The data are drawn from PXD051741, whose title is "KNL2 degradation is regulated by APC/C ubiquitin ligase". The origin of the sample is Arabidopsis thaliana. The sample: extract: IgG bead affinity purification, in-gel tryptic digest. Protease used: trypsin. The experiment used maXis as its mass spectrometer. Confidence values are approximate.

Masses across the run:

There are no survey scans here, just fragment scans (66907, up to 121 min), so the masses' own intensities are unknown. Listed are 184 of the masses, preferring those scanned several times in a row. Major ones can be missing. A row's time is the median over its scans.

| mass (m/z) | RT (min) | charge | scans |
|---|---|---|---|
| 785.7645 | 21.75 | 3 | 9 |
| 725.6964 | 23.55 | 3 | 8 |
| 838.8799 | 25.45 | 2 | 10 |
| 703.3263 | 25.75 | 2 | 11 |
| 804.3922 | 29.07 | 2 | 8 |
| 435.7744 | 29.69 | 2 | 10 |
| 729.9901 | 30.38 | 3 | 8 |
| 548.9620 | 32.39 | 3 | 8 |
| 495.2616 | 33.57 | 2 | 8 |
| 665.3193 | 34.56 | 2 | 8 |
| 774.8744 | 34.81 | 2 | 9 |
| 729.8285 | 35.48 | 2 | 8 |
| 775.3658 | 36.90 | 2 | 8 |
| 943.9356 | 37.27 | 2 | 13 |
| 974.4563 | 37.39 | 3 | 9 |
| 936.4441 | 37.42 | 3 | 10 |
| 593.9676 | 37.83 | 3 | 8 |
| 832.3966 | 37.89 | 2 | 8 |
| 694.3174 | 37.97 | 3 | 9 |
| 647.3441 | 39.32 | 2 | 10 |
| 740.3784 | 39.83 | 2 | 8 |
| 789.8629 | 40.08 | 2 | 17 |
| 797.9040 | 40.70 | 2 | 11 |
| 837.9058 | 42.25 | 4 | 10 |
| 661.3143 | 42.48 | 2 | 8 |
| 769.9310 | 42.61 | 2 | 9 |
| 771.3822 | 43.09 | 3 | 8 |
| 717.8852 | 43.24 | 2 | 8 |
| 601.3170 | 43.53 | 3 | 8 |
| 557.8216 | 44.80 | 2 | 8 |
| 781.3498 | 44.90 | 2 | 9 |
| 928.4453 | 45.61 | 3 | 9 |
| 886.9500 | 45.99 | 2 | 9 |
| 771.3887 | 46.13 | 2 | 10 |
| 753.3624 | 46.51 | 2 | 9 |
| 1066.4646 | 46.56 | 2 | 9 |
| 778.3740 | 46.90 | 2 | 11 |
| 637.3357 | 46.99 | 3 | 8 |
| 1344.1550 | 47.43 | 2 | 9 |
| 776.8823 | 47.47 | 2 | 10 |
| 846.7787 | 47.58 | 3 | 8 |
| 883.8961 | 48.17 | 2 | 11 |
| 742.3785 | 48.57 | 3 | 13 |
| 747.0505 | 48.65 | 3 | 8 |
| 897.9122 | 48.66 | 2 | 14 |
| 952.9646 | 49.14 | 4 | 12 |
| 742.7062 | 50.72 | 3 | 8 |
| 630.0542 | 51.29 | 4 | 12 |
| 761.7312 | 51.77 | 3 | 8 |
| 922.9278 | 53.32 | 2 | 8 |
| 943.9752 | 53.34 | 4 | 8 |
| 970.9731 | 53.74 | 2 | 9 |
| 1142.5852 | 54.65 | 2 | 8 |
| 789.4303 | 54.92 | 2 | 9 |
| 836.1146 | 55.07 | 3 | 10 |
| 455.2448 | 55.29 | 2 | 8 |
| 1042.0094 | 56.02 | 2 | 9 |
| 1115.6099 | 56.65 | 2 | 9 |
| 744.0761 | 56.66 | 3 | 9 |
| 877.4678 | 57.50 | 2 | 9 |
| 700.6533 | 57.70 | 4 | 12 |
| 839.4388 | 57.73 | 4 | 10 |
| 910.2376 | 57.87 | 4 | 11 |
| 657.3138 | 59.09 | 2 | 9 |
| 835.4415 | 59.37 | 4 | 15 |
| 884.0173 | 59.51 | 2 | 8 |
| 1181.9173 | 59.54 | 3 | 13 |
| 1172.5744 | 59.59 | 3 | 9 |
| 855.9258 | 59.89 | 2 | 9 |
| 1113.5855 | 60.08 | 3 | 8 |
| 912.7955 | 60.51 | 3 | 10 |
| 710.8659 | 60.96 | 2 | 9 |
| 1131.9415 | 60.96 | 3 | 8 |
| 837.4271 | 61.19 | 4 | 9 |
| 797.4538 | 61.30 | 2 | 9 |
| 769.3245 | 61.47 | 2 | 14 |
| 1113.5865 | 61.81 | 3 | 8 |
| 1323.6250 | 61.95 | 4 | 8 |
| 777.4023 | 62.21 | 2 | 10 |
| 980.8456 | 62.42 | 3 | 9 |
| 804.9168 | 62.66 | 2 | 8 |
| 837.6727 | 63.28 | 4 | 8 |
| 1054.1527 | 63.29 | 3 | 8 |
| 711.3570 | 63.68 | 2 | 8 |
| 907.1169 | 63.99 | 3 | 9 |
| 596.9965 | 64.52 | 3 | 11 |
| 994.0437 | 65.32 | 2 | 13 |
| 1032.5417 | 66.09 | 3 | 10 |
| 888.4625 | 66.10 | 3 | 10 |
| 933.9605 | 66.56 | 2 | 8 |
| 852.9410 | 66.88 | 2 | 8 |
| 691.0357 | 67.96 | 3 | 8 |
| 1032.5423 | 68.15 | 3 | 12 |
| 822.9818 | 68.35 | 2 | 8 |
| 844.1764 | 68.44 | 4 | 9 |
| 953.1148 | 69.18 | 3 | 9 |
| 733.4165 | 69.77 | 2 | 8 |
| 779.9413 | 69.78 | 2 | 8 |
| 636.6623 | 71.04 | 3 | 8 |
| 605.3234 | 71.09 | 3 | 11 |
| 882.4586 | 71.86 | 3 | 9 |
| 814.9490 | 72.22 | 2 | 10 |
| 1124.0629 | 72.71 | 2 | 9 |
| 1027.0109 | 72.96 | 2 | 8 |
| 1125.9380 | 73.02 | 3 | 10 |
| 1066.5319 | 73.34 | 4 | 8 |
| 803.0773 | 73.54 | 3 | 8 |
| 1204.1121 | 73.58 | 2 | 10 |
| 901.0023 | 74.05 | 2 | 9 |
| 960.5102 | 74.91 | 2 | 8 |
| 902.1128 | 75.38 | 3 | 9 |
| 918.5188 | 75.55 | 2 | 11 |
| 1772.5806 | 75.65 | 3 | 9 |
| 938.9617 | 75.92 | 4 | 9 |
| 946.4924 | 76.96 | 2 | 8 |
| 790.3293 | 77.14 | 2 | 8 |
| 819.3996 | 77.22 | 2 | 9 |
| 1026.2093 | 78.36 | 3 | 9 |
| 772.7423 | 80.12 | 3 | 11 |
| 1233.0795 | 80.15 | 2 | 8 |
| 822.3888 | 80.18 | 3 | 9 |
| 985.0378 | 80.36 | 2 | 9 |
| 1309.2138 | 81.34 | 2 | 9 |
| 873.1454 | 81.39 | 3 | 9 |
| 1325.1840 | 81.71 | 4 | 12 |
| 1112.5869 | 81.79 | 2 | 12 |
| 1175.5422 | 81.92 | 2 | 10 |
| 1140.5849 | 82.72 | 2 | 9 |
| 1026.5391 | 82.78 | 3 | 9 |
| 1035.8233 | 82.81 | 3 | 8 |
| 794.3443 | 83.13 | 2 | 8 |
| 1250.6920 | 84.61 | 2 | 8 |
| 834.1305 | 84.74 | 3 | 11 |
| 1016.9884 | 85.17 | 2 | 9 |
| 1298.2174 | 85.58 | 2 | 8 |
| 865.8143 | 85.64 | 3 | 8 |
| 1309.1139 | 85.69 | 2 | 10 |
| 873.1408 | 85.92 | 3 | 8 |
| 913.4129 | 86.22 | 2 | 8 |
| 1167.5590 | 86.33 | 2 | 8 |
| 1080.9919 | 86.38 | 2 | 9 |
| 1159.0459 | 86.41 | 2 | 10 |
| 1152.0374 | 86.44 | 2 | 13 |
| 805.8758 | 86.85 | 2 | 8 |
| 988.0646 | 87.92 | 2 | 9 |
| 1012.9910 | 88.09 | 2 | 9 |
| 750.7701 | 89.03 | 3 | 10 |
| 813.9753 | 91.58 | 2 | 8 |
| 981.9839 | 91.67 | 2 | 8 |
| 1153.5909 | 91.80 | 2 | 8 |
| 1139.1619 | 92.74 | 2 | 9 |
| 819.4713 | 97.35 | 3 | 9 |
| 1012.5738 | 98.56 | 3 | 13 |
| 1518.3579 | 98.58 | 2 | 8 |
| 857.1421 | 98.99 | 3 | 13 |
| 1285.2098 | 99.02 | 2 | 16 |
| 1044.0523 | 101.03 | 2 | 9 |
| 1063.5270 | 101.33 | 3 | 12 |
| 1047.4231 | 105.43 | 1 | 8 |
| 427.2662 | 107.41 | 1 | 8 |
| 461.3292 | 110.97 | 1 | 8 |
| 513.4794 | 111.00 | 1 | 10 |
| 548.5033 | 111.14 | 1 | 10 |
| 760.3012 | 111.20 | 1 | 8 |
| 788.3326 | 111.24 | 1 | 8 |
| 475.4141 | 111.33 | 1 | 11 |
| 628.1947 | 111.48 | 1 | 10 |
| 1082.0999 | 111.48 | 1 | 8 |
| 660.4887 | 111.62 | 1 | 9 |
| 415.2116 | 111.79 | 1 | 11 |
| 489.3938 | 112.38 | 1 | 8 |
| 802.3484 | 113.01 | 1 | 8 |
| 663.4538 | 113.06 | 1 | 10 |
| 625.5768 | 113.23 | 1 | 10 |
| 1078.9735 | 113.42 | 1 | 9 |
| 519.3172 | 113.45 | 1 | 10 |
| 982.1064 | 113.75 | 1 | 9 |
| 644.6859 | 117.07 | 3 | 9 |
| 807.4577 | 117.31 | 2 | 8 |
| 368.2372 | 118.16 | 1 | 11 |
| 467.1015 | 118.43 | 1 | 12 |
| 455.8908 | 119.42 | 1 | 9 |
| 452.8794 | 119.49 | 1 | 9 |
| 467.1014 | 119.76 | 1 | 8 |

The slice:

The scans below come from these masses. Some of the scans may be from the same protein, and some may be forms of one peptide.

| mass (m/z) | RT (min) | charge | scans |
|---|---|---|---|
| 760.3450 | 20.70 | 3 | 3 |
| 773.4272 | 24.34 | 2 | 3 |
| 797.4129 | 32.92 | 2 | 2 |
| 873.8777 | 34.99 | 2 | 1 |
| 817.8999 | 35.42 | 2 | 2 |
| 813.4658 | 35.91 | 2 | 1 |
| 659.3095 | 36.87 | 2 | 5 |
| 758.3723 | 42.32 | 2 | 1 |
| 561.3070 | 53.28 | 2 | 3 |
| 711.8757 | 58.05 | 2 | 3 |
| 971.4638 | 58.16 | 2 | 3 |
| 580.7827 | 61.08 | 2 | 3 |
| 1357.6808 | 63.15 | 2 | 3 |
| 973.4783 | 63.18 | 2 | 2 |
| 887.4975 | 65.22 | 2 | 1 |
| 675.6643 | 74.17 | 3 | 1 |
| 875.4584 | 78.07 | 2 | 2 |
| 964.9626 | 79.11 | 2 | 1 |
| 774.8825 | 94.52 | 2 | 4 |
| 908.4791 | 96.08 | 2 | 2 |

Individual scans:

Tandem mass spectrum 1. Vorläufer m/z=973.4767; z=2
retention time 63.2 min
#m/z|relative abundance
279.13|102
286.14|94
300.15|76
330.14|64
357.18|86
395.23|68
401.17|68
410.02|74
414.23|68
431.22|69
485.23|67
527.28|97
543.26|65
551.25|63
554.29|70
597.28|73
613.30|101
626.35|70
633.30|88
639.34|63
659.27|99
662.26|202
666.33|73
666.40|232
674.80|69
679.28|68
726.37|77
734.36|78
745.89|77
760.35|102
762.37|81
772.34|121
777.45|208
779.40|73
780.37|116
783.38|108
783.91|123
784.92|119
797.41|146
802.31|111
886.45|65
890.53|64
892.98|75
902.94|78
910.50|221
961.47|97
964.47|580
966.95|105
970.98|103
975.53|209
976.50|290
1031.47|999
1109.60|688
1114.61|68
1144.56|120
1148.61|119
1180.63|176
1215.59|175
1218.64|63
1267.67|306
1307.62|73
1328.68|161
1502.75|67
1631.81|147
Assignment: QWGSGYSAPYAFIETLR
Probability correct: 0.90
Peak assignments:
| m/z | ion |
|---|---|
| 1109.60 | y9 |
| 1180.63 | y10 |
| 1267.67 | y11 |
| 1631.81 | y15 |
| 679.28 | b6 |
| 662.26 | b6-NH3 |
| 964.47 | prec-H2O²⁺ |

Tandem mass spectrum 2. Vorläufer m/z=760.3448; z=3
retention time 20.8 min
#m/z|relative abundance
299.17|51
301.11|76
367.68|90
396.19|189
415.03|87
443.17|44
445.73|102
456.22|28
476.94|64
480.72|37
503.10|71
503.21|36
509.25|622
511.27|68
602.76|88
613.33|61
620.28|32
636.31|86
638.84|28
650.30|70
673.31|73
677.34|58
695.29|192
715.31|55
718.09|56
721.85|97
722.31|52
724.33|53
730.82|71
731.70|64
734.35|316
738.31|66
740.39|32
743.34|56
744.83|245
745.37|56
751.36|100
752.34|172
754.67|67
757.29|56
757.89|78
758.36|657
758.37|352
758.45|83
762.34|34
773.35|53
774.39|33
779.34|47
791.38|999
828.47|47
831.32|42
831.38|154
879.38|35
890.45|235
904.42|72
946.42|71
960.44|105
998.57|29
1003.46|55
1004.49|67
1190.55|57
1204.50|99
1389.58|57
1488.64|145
Assignment: KQEEGTSAEEDANVGPQPQQH
Probability correct: 0.99
Peak assignments:
| m/z | ion |
|---|---|
| 509.25 | y4 |
| 734.35 | y6 |
| 367.68 | y6²⁺ |
| 791.38 | y7 |
| 396.19 | y7²⁺ |
| 890.45 | y8 |
| 445.73 | y8²⁺ |
| 1004.49 | y9 |
| 1190.55 | y11 |
| 673.31 | b6 |
| 831.38 | b8 |
| 960.44 | b9 |
| 480.72 | b9²⁺ |
| 1204.50 | b11 |
| 602.76 | b11²⁺ |
| 1389.58 | b13 |
| 695.29 | b13²⁺ |
| 1488.64 | b14 |
| 744.83 | b14²⁺ |
| 620.28 | y5-NH3 |
| 754.67 | prec-NH3³⁺ |
| 301.11 | internal DAN |

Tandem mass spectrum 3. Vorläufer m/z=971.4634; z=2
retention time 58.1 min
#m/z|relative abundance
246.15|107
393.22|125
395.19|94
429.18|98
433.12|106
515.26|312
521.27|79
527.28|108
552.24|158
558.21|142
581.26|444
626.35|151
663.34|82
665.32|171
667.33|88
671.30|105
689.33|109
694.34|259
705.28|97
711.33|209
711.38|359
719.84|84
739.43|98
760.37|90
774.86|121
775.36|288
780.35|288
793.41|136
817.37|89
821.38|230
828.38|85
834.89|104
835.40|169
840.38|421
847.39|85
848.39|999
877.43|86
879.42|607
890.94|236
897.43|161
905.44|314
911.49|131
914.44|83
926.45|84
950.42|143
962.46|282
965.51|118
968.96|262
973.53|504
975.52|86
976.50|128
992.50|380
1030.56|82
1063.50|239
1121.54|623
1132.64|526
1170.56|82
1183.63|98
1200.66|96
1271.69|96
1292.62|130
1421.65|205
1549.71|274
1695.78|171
Assignment: unidentified

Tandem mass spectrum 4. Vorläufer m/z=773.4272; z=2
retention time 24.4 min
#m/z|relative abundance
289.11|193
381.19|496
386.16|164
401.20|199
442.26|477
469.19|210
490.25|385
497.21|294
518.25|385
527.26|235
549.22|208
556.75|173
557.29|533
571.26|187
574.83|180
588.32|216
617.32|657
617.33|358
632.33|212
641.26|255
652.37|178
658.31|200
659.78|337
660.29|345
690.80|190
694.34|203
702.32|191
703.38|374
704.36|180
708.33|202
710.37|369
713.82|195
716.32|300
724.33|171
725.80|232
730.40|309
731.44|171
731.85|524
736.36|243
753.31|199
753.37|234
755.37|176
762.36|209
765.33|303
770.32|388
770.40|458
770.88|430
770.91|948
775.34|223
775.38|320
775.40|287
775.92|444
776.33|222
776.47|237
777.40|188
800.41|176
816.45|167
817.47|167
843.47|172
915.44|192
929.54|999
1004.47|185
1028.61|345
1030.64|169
Assignment: SGVHHVLIATDVAAR
Probability correct: 0.90
Peak assignments:
| m/z | ion |
|---|---|
| 632.33 | y6 |
| 703.38 | y7 |
| 816.45 | y8 |
| 929.54 | y9 |
| 1028.61 | y10 |
| 381.19 | b4 |
| 518.25 | b5 |
| 617.32 | b6 |
| 730.40 | b7 |
| 843.47 | b8 |
| 574.83 | y11-NH3²⁺ |
| 490.25 | a5 |
| 401.20 | internal IATD |

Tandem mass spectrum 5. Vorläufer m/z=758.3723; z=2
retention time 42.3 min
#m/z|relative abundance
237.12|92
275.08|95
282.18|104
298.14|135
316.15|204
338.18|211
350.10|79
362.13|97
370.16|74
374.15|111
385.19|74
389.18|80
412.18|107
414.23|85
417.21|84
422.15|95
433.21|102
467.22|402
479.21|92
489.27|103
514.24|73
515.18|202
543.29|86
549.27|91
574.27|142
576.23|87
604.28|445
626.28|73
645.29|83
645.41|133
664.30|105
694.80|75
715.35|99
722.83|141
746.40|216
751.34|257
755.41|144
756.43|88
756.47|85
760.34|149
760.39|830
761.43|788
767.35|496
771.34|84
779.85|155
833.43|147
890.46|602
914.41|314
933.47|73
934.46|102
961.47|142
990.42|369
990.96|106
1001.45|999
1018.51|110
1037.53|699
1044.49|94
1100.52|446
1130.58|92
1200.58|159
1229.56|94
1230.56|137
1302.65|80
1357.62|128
Assignment: VDTYFGSGTVDNIK
Probability correct: 0.90
Peak assignments:
| m/z | ion |
|---|---|
| 489.27 | y4 |
| 746.40 | y7 |
| 833.43 | y8 |
| 890.46 | y9 |
| 1037.53 | y10 |
| 1200.58 | y11 |
| 316.15 | b3 |
| 479.21 | b4 |
| 626.28 | b5 |
| 298.14 | b3-H2O |

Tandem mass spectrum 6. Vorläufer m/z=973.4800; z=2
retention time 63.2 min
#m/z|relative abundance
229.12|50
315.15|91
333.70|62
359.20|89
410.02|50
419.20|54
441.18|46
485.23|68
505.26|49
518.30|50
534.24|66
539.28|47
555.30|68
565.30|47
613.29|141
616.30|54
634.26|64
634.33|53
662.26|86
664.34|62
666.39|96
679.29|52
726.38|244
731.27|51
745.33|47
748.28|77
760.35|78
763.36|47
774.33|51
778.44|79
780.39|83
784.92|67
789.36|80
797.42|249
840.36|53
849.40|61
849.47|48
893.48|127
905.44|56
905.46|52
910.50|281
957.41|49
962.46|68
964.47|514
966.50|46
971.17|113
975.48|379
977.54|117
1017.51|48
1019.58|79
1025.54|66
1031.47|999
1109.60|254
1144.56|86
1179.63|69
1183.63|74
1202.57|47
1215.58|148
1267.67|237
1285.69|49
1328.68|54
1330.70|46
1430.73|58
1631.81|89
The same precursor as scan 1 and at about the same time. Shared peaks include scan 1's b6, y9, y11 and y15.
Assignment: QWGSGYSAPYAFIETLR
Probability correct: 0.90
Peak assignments:
| m/z | ion |
|---|---|
| 518.30 | y4 |
| 778.44 | y6 |
| 849.47 | y7 |
| 1109.60 | y9 |
| 555.30 | y9²⁺ |
| 1267.67 | y11 |
| 634.33 | y11²⁺ |
| 1430.73 | y12 |
| 1631.81 | y15 |
| 315.15 | b2 |
| 679.29 | b6 |
| 662.26 | b6-NH3 |
| 964.47 | prec-H2O²⁺ |
| 419.20 | internal YSAP |

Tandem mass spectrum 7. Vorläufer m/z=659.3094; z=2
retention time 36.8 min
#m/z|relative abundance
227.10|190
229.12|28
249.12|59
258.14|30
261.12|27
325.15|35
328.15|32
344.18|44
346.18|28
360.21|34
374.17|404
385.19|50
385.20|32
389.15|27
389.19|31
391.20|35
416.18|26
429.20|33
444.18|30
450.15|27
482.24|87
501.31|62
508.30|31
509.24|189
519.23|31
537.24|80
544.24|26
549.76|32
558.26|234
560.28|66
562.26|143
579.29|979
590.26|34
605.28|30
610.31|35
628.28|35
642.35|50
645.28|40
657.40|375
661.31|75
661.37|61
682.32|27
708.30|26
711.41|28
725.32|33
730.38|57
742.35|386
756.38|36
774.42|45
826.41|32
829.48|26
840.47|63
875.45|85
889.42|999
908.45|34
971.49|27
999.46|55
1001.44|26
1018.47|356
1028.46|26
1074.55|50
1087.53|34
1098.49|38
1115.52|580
Assignment: TTPEFYPYGSR
Probability correct: 0.99
Peak assignments:
| m/z | ion |
|---|---|
| 482.24 | y4 |
| 579.29 | y5 |
| 742.35 | y6 |
| 889.42 | y7 |
| 1018.47 | y8 |
| 1115.52 | y9 |
| 558.26 | y9²⁺ |
| 429.20 | b4 |
| 562.26 | y5-NH3 |
| 725.32 | y6-NH3 |
| 1001.44 | y8-NH3 |
| 1098.49 | y9-NH3 |
| 227.10 | internal PE |
| 328.15 | internal TPE |
| 374.17 | internal PEF |
| 537.24 | internal PEFY |

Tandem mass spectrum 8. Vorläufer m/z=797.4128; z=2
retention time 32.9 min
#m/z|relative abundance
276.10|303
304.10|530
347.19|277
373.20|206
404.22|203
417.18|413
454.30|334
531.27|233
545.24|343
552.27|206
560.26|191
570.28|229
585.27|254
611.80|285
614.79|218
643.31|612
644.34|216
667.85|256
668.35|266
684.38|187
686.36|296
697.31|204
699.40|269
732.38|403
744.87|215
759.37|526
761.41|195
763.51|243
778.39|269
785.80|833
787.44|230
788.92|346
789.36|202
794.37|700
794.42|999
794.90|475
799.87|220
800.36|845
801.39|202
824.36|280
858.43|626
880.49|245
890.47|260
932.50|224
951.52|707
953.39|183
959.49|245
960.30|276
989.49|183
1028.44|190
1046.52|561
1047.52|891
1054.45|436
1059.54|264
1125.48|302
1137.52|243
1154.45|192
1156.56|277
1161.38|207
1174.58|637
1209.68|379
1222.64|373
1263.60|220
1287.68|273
Assignment: AGDKDGVAYTLVTQR
Probability correct: 0.90
Peak assignments:
| m/z | ion |
|---|---|
| 404.22 | y3 |
| 880.49 | y7 |
| 951.52 | y8 |
| 1222.64 | y11 |
| 643.31 | b7 |
| 699.40 | y6-H2O |
| 697.31 | b8-NH3 |
| 788.92 | prec-NH3²⁺ |
Probable co-eluting peptide: SSSASEDSISNLAEAK, 2+, precursor 798.37. Ions: y7 732.38, y9 932.50, y10 1047.52, y12 1263.60

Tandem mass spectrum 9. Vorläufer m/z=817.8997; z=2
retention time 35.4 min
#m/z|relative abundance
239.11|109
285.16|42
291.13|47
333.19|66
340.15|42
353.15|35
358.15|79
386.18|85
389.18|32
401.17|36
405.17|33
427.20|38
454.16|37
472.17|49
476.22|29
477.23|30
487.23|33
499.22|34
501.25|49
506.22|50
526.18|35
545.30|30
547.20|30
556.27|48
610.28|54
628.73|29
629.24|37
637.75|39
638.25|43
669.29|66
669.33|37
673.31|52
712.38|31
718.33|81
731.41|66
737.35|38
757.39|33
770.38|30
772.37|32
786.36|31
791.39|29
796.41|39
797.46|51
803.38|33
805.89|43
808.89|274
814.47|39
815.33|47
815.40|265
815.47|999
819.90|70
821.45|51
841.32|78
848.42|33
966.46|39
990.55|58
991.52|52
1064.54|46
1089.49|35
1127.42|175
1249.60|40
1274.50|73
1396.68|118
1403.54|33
Assignment: HTFGQFGEAEVVSAR
Probability correct: 0.90
Peak assignments:
| m/z | ion |
|---|---|
| 333.19 | y3 |
| 731.41 | y7 |
| 1064.54 | y10 |
| 1249.60 | y12 |
| 1396.68 | y13 |
| 239.11 | b2 |
| 386.18 | b3 |
| 718.33 | b6 |
| 808.89 | prec-H2O²⁺ |
Probable co-eluting peptide: EVEFGNDGDYSEDR, 2+, precursor 816.33. Ions: y4 506.22, y5 669.29, y10 1127.42, y11 1274.50, y12 1403.54

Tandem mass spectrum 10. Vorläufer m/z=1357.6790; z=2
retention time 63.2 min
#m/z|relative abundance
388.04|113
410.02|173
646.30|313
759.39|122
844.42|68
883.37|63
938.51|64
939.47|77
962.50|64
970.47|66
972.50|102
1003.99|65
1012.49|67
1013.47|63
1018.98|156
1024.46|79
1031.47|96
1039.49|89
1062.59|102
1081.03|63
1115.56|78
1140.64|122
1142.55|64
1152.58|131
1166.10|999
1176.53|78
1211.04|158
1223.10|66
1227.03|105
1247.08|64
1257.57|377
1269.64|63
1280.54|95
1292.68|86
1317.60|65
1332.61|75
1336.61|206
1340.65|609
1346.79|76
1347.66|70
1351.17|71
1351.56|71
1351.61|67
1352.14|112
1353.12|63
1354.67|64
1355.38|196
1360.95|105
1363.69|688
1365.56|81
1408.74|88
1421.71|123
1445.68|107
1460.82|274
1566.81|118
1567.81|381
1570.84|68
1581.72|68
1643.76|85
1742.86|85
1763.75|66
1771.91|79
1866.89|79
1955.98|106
Assignment: VTVGEVGMANEDITQVVNVIPSDAEK
Probability correct: 0.60
Not ruled out: another sequence or form (0.40)
Peak assignments:
| m/z | ion |
|---|---|
| 646.30 | y6 |
| 759.39 | y7 |
| 972.50 | y9 |
| 844.42 | b9 |
| 1742.86 | b17 |
| 1955.98 | b19 |
| 962.50 | y18-H2O²⁺ |

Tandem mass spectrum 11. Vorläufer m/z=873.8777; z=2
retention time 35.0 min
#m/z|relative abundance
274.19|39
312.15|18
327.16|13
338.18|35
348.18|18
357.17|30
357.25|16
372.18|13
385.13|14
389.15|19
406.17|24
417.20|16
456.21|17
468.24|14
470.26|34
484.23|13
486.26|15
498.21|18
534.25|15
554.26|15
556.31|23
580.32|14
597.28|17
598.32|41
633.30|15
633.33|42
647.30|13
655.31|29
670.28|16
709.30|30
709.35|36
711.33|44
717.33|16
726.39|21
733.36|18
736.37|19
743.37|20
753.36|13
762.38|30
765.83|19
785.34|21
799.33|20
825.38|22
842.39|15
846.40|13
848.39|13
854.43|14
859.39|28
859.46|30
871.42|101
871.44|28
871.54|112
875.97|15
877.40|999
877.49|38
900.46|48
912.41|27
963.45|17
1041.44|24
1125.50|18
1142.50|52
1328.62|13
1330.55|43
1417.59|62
Assignment: ESISGMTEQETTDYR
Probability correct: 0.90
Peak assignments:
| m/z | ion |
|---|---|
| 338.18 | y2 |
| 554.26 | y4 |
| 655.31 | y5 |
| 912.41 | y7 |
| 1041.44 | y8 |
| 1142.50 | y9 |
| 1330.55 | y11 |
| 1417.59 | y12 |
| 709.30 | y12²⁺ |
| 765.83 | y13²⁺ |
| 417.20 | b4 |
| 312.15 | b3-H2O |
| 456.21 | b5-H2O |

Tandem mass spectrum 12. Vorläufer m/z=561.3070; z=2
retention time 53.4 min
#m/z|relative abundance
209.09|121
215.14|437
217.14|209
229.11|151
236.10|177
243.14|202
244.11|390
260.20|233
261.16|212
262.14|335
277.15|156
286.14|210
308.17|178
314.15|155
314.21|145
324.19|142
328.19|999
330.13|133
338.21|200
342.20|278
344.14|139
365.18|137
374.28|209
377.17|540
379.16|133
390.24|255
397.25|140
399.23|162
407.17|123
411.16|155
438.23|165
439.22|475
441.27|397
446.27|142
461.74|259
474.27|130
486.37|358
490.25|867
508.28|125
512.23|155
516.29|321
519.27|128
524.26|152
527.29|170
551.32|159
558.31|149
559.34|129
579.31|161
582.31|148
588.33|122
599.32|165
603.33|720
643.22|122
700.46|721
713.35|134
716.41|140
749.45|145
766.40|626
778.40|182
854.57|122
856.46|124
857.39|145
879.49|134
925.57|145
Assignment: ELLYLIDDK
Probability correct: 0.99
Peak assignments:
| m/z | ion |
|---|---|
| 262.14 | y2 |
| 377.17 | y3 |
| 490.25 | y4 |
| 603.33 | y5 |
| 766.40 | y6 |
| 879.49 | y7 |
| 243.14 | b2 |
| 519.27 | b4 |
| 338.21 | b3-H2O |
| 215.14 | a2 |
| 342.20 | internal LID |
| 344.14 | internal IDD |
| 390.24 | internal LLY |

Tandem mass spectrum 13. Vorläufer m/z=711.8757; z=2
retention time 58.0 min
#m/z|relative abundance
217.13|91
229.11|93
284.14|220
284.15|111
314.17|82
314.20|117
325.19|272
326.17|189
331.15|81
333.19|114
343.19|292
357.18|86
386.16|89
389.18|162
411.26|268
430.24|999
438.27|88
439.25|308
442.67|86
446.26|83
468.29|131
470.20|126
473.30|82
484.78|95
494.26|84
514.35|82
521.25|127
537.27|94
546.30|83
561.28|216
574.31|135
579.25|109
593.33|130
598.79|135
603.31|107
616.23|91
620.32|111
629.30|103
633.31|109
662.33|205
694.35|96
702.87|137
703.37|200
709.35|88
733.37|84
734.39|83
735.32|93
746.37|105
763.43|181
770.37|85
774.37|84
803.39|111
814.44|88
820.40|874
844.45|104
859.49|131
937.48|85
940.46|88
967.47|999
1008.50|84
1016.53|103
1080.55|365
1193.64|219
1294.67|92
Assignment: QTLLFSATMPWK
Probability correct: 0.99
Peak assignments:
| m/z | ion |
|---|---|
| 333.19 | y2 |
| 430.24 | y3 |
| 561.28 | y4 |
| 662.33 | y5 |
| 733.37 | y6 |
| 820.40 | y7 |
| 967.47 | y8 |
| 1080.55 | y9 |
| 1193.64 | y10 |
| 1294.67 | y11 |
| 343.19 | b3 |
| 325.19 | b3-H2O |
| 326.17 | b3-NH3 |
| 438.27 | b4-H2O |
| 439.25 | b4-NH3 |
| 844.45 | b8-H2O |
| 702.87 | prec-H2O²⁺ |
| 703.37 | prec-NH3²⁺ |
| 284.14 | internal PW |

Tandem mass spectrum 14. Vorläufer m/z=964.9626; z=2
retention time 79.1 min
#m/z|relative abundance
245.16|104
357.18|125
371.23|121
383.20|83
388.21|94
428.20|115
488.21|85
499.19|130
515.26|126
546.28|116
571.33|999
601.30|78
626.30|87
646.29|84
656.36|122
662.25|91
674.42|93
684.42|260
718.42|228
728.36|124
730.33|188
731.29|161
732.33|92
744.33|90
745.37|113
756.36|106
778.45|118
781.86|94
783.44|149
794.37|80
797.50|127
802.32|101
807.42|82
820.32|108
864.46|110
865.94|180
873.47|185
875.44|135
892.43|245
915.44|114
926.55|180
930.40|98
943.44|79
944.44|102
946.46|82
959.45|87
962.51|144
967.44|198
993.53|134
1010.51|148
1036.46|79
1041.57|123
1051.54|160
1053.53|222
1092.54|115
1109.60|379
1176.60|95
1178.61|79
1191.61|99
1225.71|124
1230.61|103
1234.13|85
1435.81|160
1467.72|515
Against scan 6, the neutral mass is about 17.03 Da lighter. Shared peaks include that scan's y6 and y9. Moved by the same mass: that scan's b6 to 662.25.
Assignment: (-17.03)-QWGSGYSAPYAFIETLR
Probability correct: 0.90
Peak assignments:
| m/z | ion |
|---|---|
| 778.45 | y6 |
| 1109.60 | y9 |
| 499.19 | b5 |
| 662.25 | b6 |
| 820.32 | b8 |
| 807.42 | y15-H2O²⁺ |
| 731.29 | b7-H2O |
| 802.32 | b8-H2O |

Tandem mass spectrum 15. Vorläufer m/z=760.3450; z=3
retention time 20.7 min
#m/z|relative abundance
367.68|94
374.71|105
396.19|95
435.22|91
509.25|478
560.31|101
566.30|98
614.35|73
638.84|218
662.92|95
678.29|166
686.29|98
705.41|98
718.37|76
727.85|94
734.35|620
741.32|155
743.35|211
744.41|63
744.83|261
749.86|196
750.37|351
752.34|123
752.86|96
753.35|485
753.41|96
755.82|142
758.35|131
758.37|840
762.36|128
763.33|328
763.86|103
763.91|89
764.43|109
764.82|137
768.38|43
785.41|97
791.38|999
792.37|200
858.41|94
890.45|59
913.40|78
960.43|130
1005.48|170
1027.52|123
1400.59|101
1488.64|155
The same precursor as scan 2 and at about the same time. Shared peaks include scan 2's b14, b14²⁺, y4, y6, y6²⁺, y7, y7²⁺ and y8.
Assignment: KQEEGTSAEEDANVGPQPQQH
Probability correct: 0.90
Peak assignments:
| m/z | ion |
|---|---|
| 509.25 | y4 |
| 734.35 | y6 |
| 367.68 | y6²⁺ |
| 791.38 | y7 |
| 396.19 | y7²⁺ |
| 890.45 | y8 |
| 960.43 | b9 |
| 1488.64 | b14 |
| 744.83 | b14²⁺ |
| 686.29 | b13-H2O²⁺ |
| 764.82 | b15-NH3²⁺ |

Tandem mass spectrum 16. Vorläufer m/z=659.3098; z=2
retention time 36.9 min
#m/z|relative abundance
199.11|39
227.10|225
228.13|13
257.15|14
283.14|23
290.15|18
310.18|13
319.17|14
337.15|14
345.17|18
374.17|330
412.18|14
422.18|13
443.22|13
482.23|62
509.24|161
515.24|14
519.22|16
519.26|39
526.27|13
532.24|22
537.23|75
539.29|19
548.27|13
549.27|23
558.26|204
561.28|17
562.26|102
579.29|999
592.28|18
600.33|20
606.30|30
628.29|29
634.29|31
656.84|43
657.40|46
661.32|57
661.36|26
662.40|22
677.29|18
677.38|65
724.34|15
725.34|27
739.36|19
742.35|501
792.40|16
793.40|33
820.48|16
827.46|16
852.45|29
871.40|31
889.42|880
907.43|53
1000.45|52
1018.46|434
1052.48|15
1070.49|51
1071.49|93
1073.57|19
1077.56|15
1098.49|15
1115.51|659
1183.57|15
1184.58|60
The same precursor as scan 7 and at about the same time. Shared peaks include that scan's y4, y5, y6, y7, y8, y9 and y9²⁺.
Assignment: TTPEFYPYGSR
Probability correct: 0.99
Peak assignments:
| m/z | ion |
|---|---|
| 319.17 | y3 |
| 482.23 | y4 |
| 579.29 | y5 |
| 290.15 | y5²⁺ |
| 742.35 | y6 |
| 889.42 | y7 |
| 1018.46 | y8 |
| 1115.51 | y9 |
| 558.26 | y9²⁺ |
| 561.28 | y5-H2O |
| 562.26 | y5-NH3 |
| 724.34 | y6-H2O |
| 1000.45 | y8-H2O |
| 1098.49 | y9-NH3 |
| 199.11 | internal TP |
| 227.10 | internal PE |
| 374.17 | internal PEF |
| 537.23 | internal PEFY |

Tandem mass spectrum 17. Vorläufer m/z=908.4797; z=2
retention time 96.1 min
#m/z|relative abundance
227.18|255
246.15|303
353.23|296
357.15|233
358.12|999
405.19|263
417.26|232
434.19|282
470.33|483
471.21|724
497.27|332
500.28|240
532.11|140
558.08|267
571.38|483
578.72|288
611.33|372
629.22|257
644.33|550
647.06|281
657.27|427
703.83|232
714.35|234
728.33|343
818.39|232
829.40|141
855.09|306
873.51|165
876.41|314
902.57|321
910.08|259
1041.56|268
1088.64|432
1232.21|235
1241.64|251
Assignment: (+26.02)-SDELDAAWALFTPLLK
Probability correct: 0.40
Not ruled out: another sequence or form (0.60)
Peak assignments:
| m/z | ion |
|---|---|
| 470.33 | y4 |
| 571.38 | y5 |
| 902.57 | y8 |
| 1088.64 | y9 |
| 358.12 | b3 |
| 471.21 | b4 |
| 657.27 | b6 |

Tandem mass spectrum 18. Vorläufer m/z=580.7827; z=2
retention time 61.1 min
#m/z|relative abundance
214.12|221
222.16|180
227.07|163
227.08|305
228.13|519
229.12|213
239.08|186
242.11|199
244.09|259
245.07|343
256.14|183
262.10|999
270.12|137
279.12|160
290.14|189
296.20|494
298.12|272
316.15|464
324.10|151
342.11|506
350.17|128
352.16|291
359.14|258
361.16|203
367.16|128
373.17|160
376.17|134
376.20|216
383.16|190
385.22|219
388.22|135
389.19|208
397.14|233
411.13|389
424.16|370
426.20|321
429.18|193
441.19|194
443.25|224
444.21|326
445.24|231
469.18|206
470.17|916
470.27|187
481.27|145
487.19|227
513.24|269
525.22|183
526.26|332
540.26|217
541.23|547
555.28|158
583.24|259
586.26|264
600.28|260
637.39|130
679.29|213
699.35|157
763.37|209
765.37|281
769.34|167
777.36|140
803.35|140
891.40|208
Assignment: VQWGDLSLDQ
Probability correct: 0.90
Peak assignments:
| m/z | ion |
|---|---|
| 262.10 | y2 |
| 228.13 | b2 |
| 586.26 | b5 |
| 699.35 | b6 |
| 244.09 | y2-H2O |
| 245.07 | y2-NH3 |
| 444.21 | y4-H2O |
| 769.34 | b7-NH3 |

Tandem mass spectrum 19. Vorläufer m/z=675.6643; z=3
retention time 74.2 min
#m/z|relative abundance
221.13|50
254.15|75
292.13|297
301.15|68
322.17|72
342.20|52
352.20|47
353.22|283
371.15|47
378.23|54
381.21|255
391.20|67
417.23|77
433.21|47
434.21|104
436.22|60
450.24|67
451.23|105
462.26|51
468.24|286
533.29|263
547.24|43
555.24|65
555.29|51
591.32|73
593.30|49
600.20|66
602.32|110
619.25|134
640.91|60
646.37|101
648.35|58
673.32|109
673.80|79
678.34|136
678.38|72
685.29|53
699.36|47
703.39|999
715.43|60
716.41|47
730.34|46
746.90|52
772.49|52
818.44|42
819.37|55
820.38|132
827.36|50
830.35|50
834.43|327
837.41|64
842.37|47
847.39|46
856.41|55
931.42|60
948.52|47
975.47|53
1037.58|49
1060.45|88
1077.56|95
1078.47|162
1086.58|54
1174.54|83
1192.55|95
Assignment: FTSGAENLEELMGIVMQR
Probability correct: 0.90
Peak assignments:
| m/z | ion |
|---|---|
| 434.21 | y3 |
| 533.29 | y4 |
| 646.37 | y5 |
| 703.39 | y6 |
| 352.20 | y6²⁺ |
| 834.43 | y7 |
| 820.38 | b8 |
| 1078.47 | b10 |
| 931.42 | b9-H2O |
| 1060.45 | b10-H2O |
| 1174.54 | b11-NH3 |
| 221.13 | a2 |

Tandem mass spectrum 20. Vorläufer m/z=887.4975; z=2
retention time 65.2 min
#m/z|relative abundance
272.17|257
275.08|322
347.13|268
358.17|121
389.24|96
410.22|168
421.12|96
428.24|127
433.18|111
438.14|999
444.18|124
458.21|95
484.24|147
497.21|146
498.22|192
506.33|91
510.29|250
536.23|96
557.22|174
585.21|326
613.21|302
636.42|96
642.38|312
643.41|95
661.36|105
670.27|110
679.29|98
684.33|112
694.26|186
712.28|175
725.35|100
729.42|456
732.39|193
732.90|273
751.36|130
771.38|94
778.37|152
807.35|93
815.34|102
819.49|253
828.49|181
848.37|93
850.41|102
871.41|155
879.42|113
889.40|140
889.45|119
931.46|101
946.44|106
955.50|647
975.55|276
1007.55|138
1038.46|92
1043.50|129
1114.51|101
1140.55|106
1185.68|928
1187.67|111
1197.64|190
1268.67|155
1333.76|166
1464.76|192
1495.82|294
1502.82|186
Assignment: LPVPVALEPPLFNDPR
Probability correct: 0.90
Peak assignments:
| m/z | ion |
|---|---|
| 272.17 | y2 |
| 955.50 | y8 |
| 1197.64 | y10 |
| 1268.67 | y11 |
| 1464.76 | y13 |
| 732.90 | y13²⁺ |
| 506.33 | b5 |
| 819.49 | b8 |
| 1502.82 | b14 |

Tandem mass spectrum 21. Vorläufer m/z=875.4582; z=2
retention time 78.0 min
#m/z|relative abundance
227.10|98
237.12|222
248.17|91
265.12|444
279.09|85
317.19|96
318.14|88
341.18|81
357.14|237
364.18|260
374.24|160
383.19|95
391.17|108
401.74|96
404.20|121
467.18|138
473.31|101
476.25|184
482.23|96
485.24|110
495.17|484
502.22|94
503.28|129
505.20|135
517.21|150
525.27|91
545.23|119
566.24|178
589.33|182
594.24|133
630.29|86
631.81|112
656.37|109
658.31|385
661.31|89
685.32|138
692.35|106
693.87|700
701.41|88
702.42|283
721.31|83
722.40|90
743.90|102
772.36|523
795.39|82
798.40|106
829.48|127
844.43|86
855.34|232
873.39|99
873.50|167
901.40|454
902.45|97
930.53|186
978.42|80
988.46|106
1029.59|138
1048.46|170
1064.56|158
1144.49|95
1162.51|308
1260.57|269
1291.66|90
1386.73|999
Assignment: TYVPEMVEVLIDSVR
Probability correct: 0.99
Peak assignments:
| m/z | ion |
|---|---|
| 476.25 | y4 |
| 589.33 | y5 |
| 702.42 | y6 |
| 930.53 | y8 |
| 1029.59 | y9 |
| 1386.73 | y12 |
| 693.87 | y12²⁺ |
| 265.12 | b2 |
| 364.18 | b3 |
| 237.12 | a2 |

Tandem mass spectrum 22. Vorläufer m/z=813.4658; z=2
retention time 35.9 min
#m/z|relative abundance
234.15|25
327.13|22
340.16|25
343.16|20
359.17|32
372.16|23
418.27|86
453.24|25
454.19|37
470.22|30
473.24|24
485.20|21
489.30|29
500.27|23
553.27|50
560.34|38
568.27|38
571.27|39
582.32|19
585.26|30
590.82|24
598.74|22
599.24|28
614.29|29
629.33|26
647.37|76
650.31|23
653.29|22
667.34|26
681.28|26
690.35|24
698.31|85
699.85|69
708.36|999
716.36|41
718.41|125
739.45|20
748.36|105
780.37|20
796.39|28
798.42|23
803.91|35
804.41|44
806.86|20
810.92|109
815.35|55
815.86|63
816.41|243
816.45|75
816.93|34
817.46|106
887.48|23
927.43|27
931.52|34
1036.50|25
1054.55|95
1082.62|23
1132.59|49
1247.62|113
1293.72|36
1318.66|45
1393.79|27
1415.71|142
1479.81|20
Assignment: VIAEGLRPDQTLVSK
Probability correct: 0.90
Peak assignments:
| m/z | ion |
|---|---|
| 234.15 | y2 |
| 887.48 | y8 |
| 739.45 | b7 |
| 590.82 | b11²⁺ |
| 1293.72 | b12 |
| 647.37 | b12²⁺ |
| 1479.81 | b14 |

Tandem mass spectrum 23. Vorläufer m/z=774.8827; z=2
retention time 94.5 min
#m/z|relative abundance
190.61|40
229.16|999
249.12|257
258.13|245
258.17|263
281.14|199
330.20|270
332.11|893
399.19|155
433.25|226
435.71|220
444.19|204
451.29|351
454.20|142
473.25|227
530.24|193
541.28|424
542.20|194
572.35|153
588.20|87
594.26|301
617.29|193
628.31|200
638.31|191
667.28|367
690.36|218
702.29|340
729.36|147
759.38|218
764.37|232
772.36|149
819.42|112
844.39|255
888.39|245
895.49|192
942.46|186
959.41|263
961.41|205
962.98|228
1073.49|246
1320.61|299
Assignment: SDELDAAWALFTPL
Probability correct: 0.90
Peak assignments:
| m/z | ion |
|---|---|
| 229.16 | y2 |
| 330.20 | y3 |
| 332.11 | b3 |
| 702.29 | b7 |
| 888.39 | b8 |
| 959.41 | b9 |
| 1320.61 | b12 |
| 572.35 | y5-H2O |
| 542.20 | b5-H2O |
| 433.25 | internal ALFT |
| 444.19 | internal DAAW |

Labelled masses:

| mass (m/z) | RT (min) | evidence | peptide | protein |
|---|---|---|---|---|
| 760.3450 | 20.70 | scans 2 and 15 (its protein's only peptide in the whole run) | KQEEGTSAEEDANVGPQPQQH | hypothetical protein (A0A7G2E4H6) (rests on one peptide) |
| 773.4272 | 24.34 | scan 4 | SGVHHVLIATDVAAR | RH24 |
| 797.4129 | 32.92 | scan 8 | AGDKDGVAYTLVTQR | a variant or close relative of RH24 |
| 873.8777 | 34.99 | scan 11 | ESISGMTEQETTDYR | RH24 |
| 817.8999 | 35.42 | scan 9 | HTFGQFGEAEVVSAR | At3g49725 |
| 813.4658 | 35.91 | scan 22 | VIAEGLRPDQTLVSK | CBSCBSPB3 |
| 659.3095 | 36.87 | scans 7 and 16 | TTPEFYPYGSR | G6PD3 |
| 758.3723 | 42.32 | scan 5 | VDTYFGSGTVDNIK | At3g49725 |
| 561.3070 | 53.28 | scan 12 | ELLYLIDDK | At3g49725 |
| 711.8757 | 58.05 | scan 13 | QTLLFSATMPWK | RH24 |
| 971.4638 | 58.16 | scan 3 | no label | - |
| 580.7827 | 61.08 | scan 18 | VQWGDLSLDQ | G6PD3 |
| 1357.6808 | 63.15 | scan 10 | VTVGEVGMANEDITQVVNVIPSDAEK (uncertain) | RH24, if the peptide is right |
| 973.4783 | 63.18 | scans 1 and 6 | QWGSGYSAPYAFIETLR | CBSCBSPB3 |
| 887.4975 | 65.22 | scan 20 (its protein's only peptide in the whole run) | LPVPVALEPPLFNDPR | hypothetical protein (A0A7G2FJQ5) (rests on one peptide) |
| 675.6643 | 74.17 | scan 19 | FTSGAENLEELMGIVMQR | CBSCBSPB3 |
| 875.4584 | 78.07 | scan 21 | TYVPEMVEVLIDSVR | MPPalpha1 (or a close relative) |
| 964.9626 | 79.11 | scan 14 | (-17.03)-QWGSGYSAPYAFIETLR | CBSCBSPB3 |
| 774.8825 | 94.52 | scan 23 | SDELDAAWALFTPL | G6PD3 |
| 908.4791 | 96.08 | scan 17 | (+26.02)-SDELDAAWALFTPLLK (only a guess) | G6PD3, if the peptide is right |

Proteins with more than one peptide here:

- Scans 1, 6, 14, 19 and 22: 3 peptides of CBS domain-containing protein CBSCBSPB3 (CBSCBSPB3, Q9LF97). These scans cover residues 118-132, 207-223 and 431-448 of its 556 residues.
- Scans 4, 8, 11 and 13: 4 peptides of DEAD-box ATP-dependent RNA helicase 24 (RH24, O22907) or of its close relatives. Scan 10 may belong here too.
- Scans 5, 9 and 12: 3 peptides of GTP-binding protein At3g49725, chloroplastic (At3g49725, Q0WTB4). These scans cover residues 171-184, 267-281 and 572-580 of its 620 residues.
- Scans 7, 16, 18 and 23: 3 peptides of Glucose-6-phosphate 1-dehydrogenase 3, chloroplastic (G6PD3, Q8L743). These scans cover residues 544-557, 566-576 and 590-599 of its 599 residues. Scan 17 may belong here too.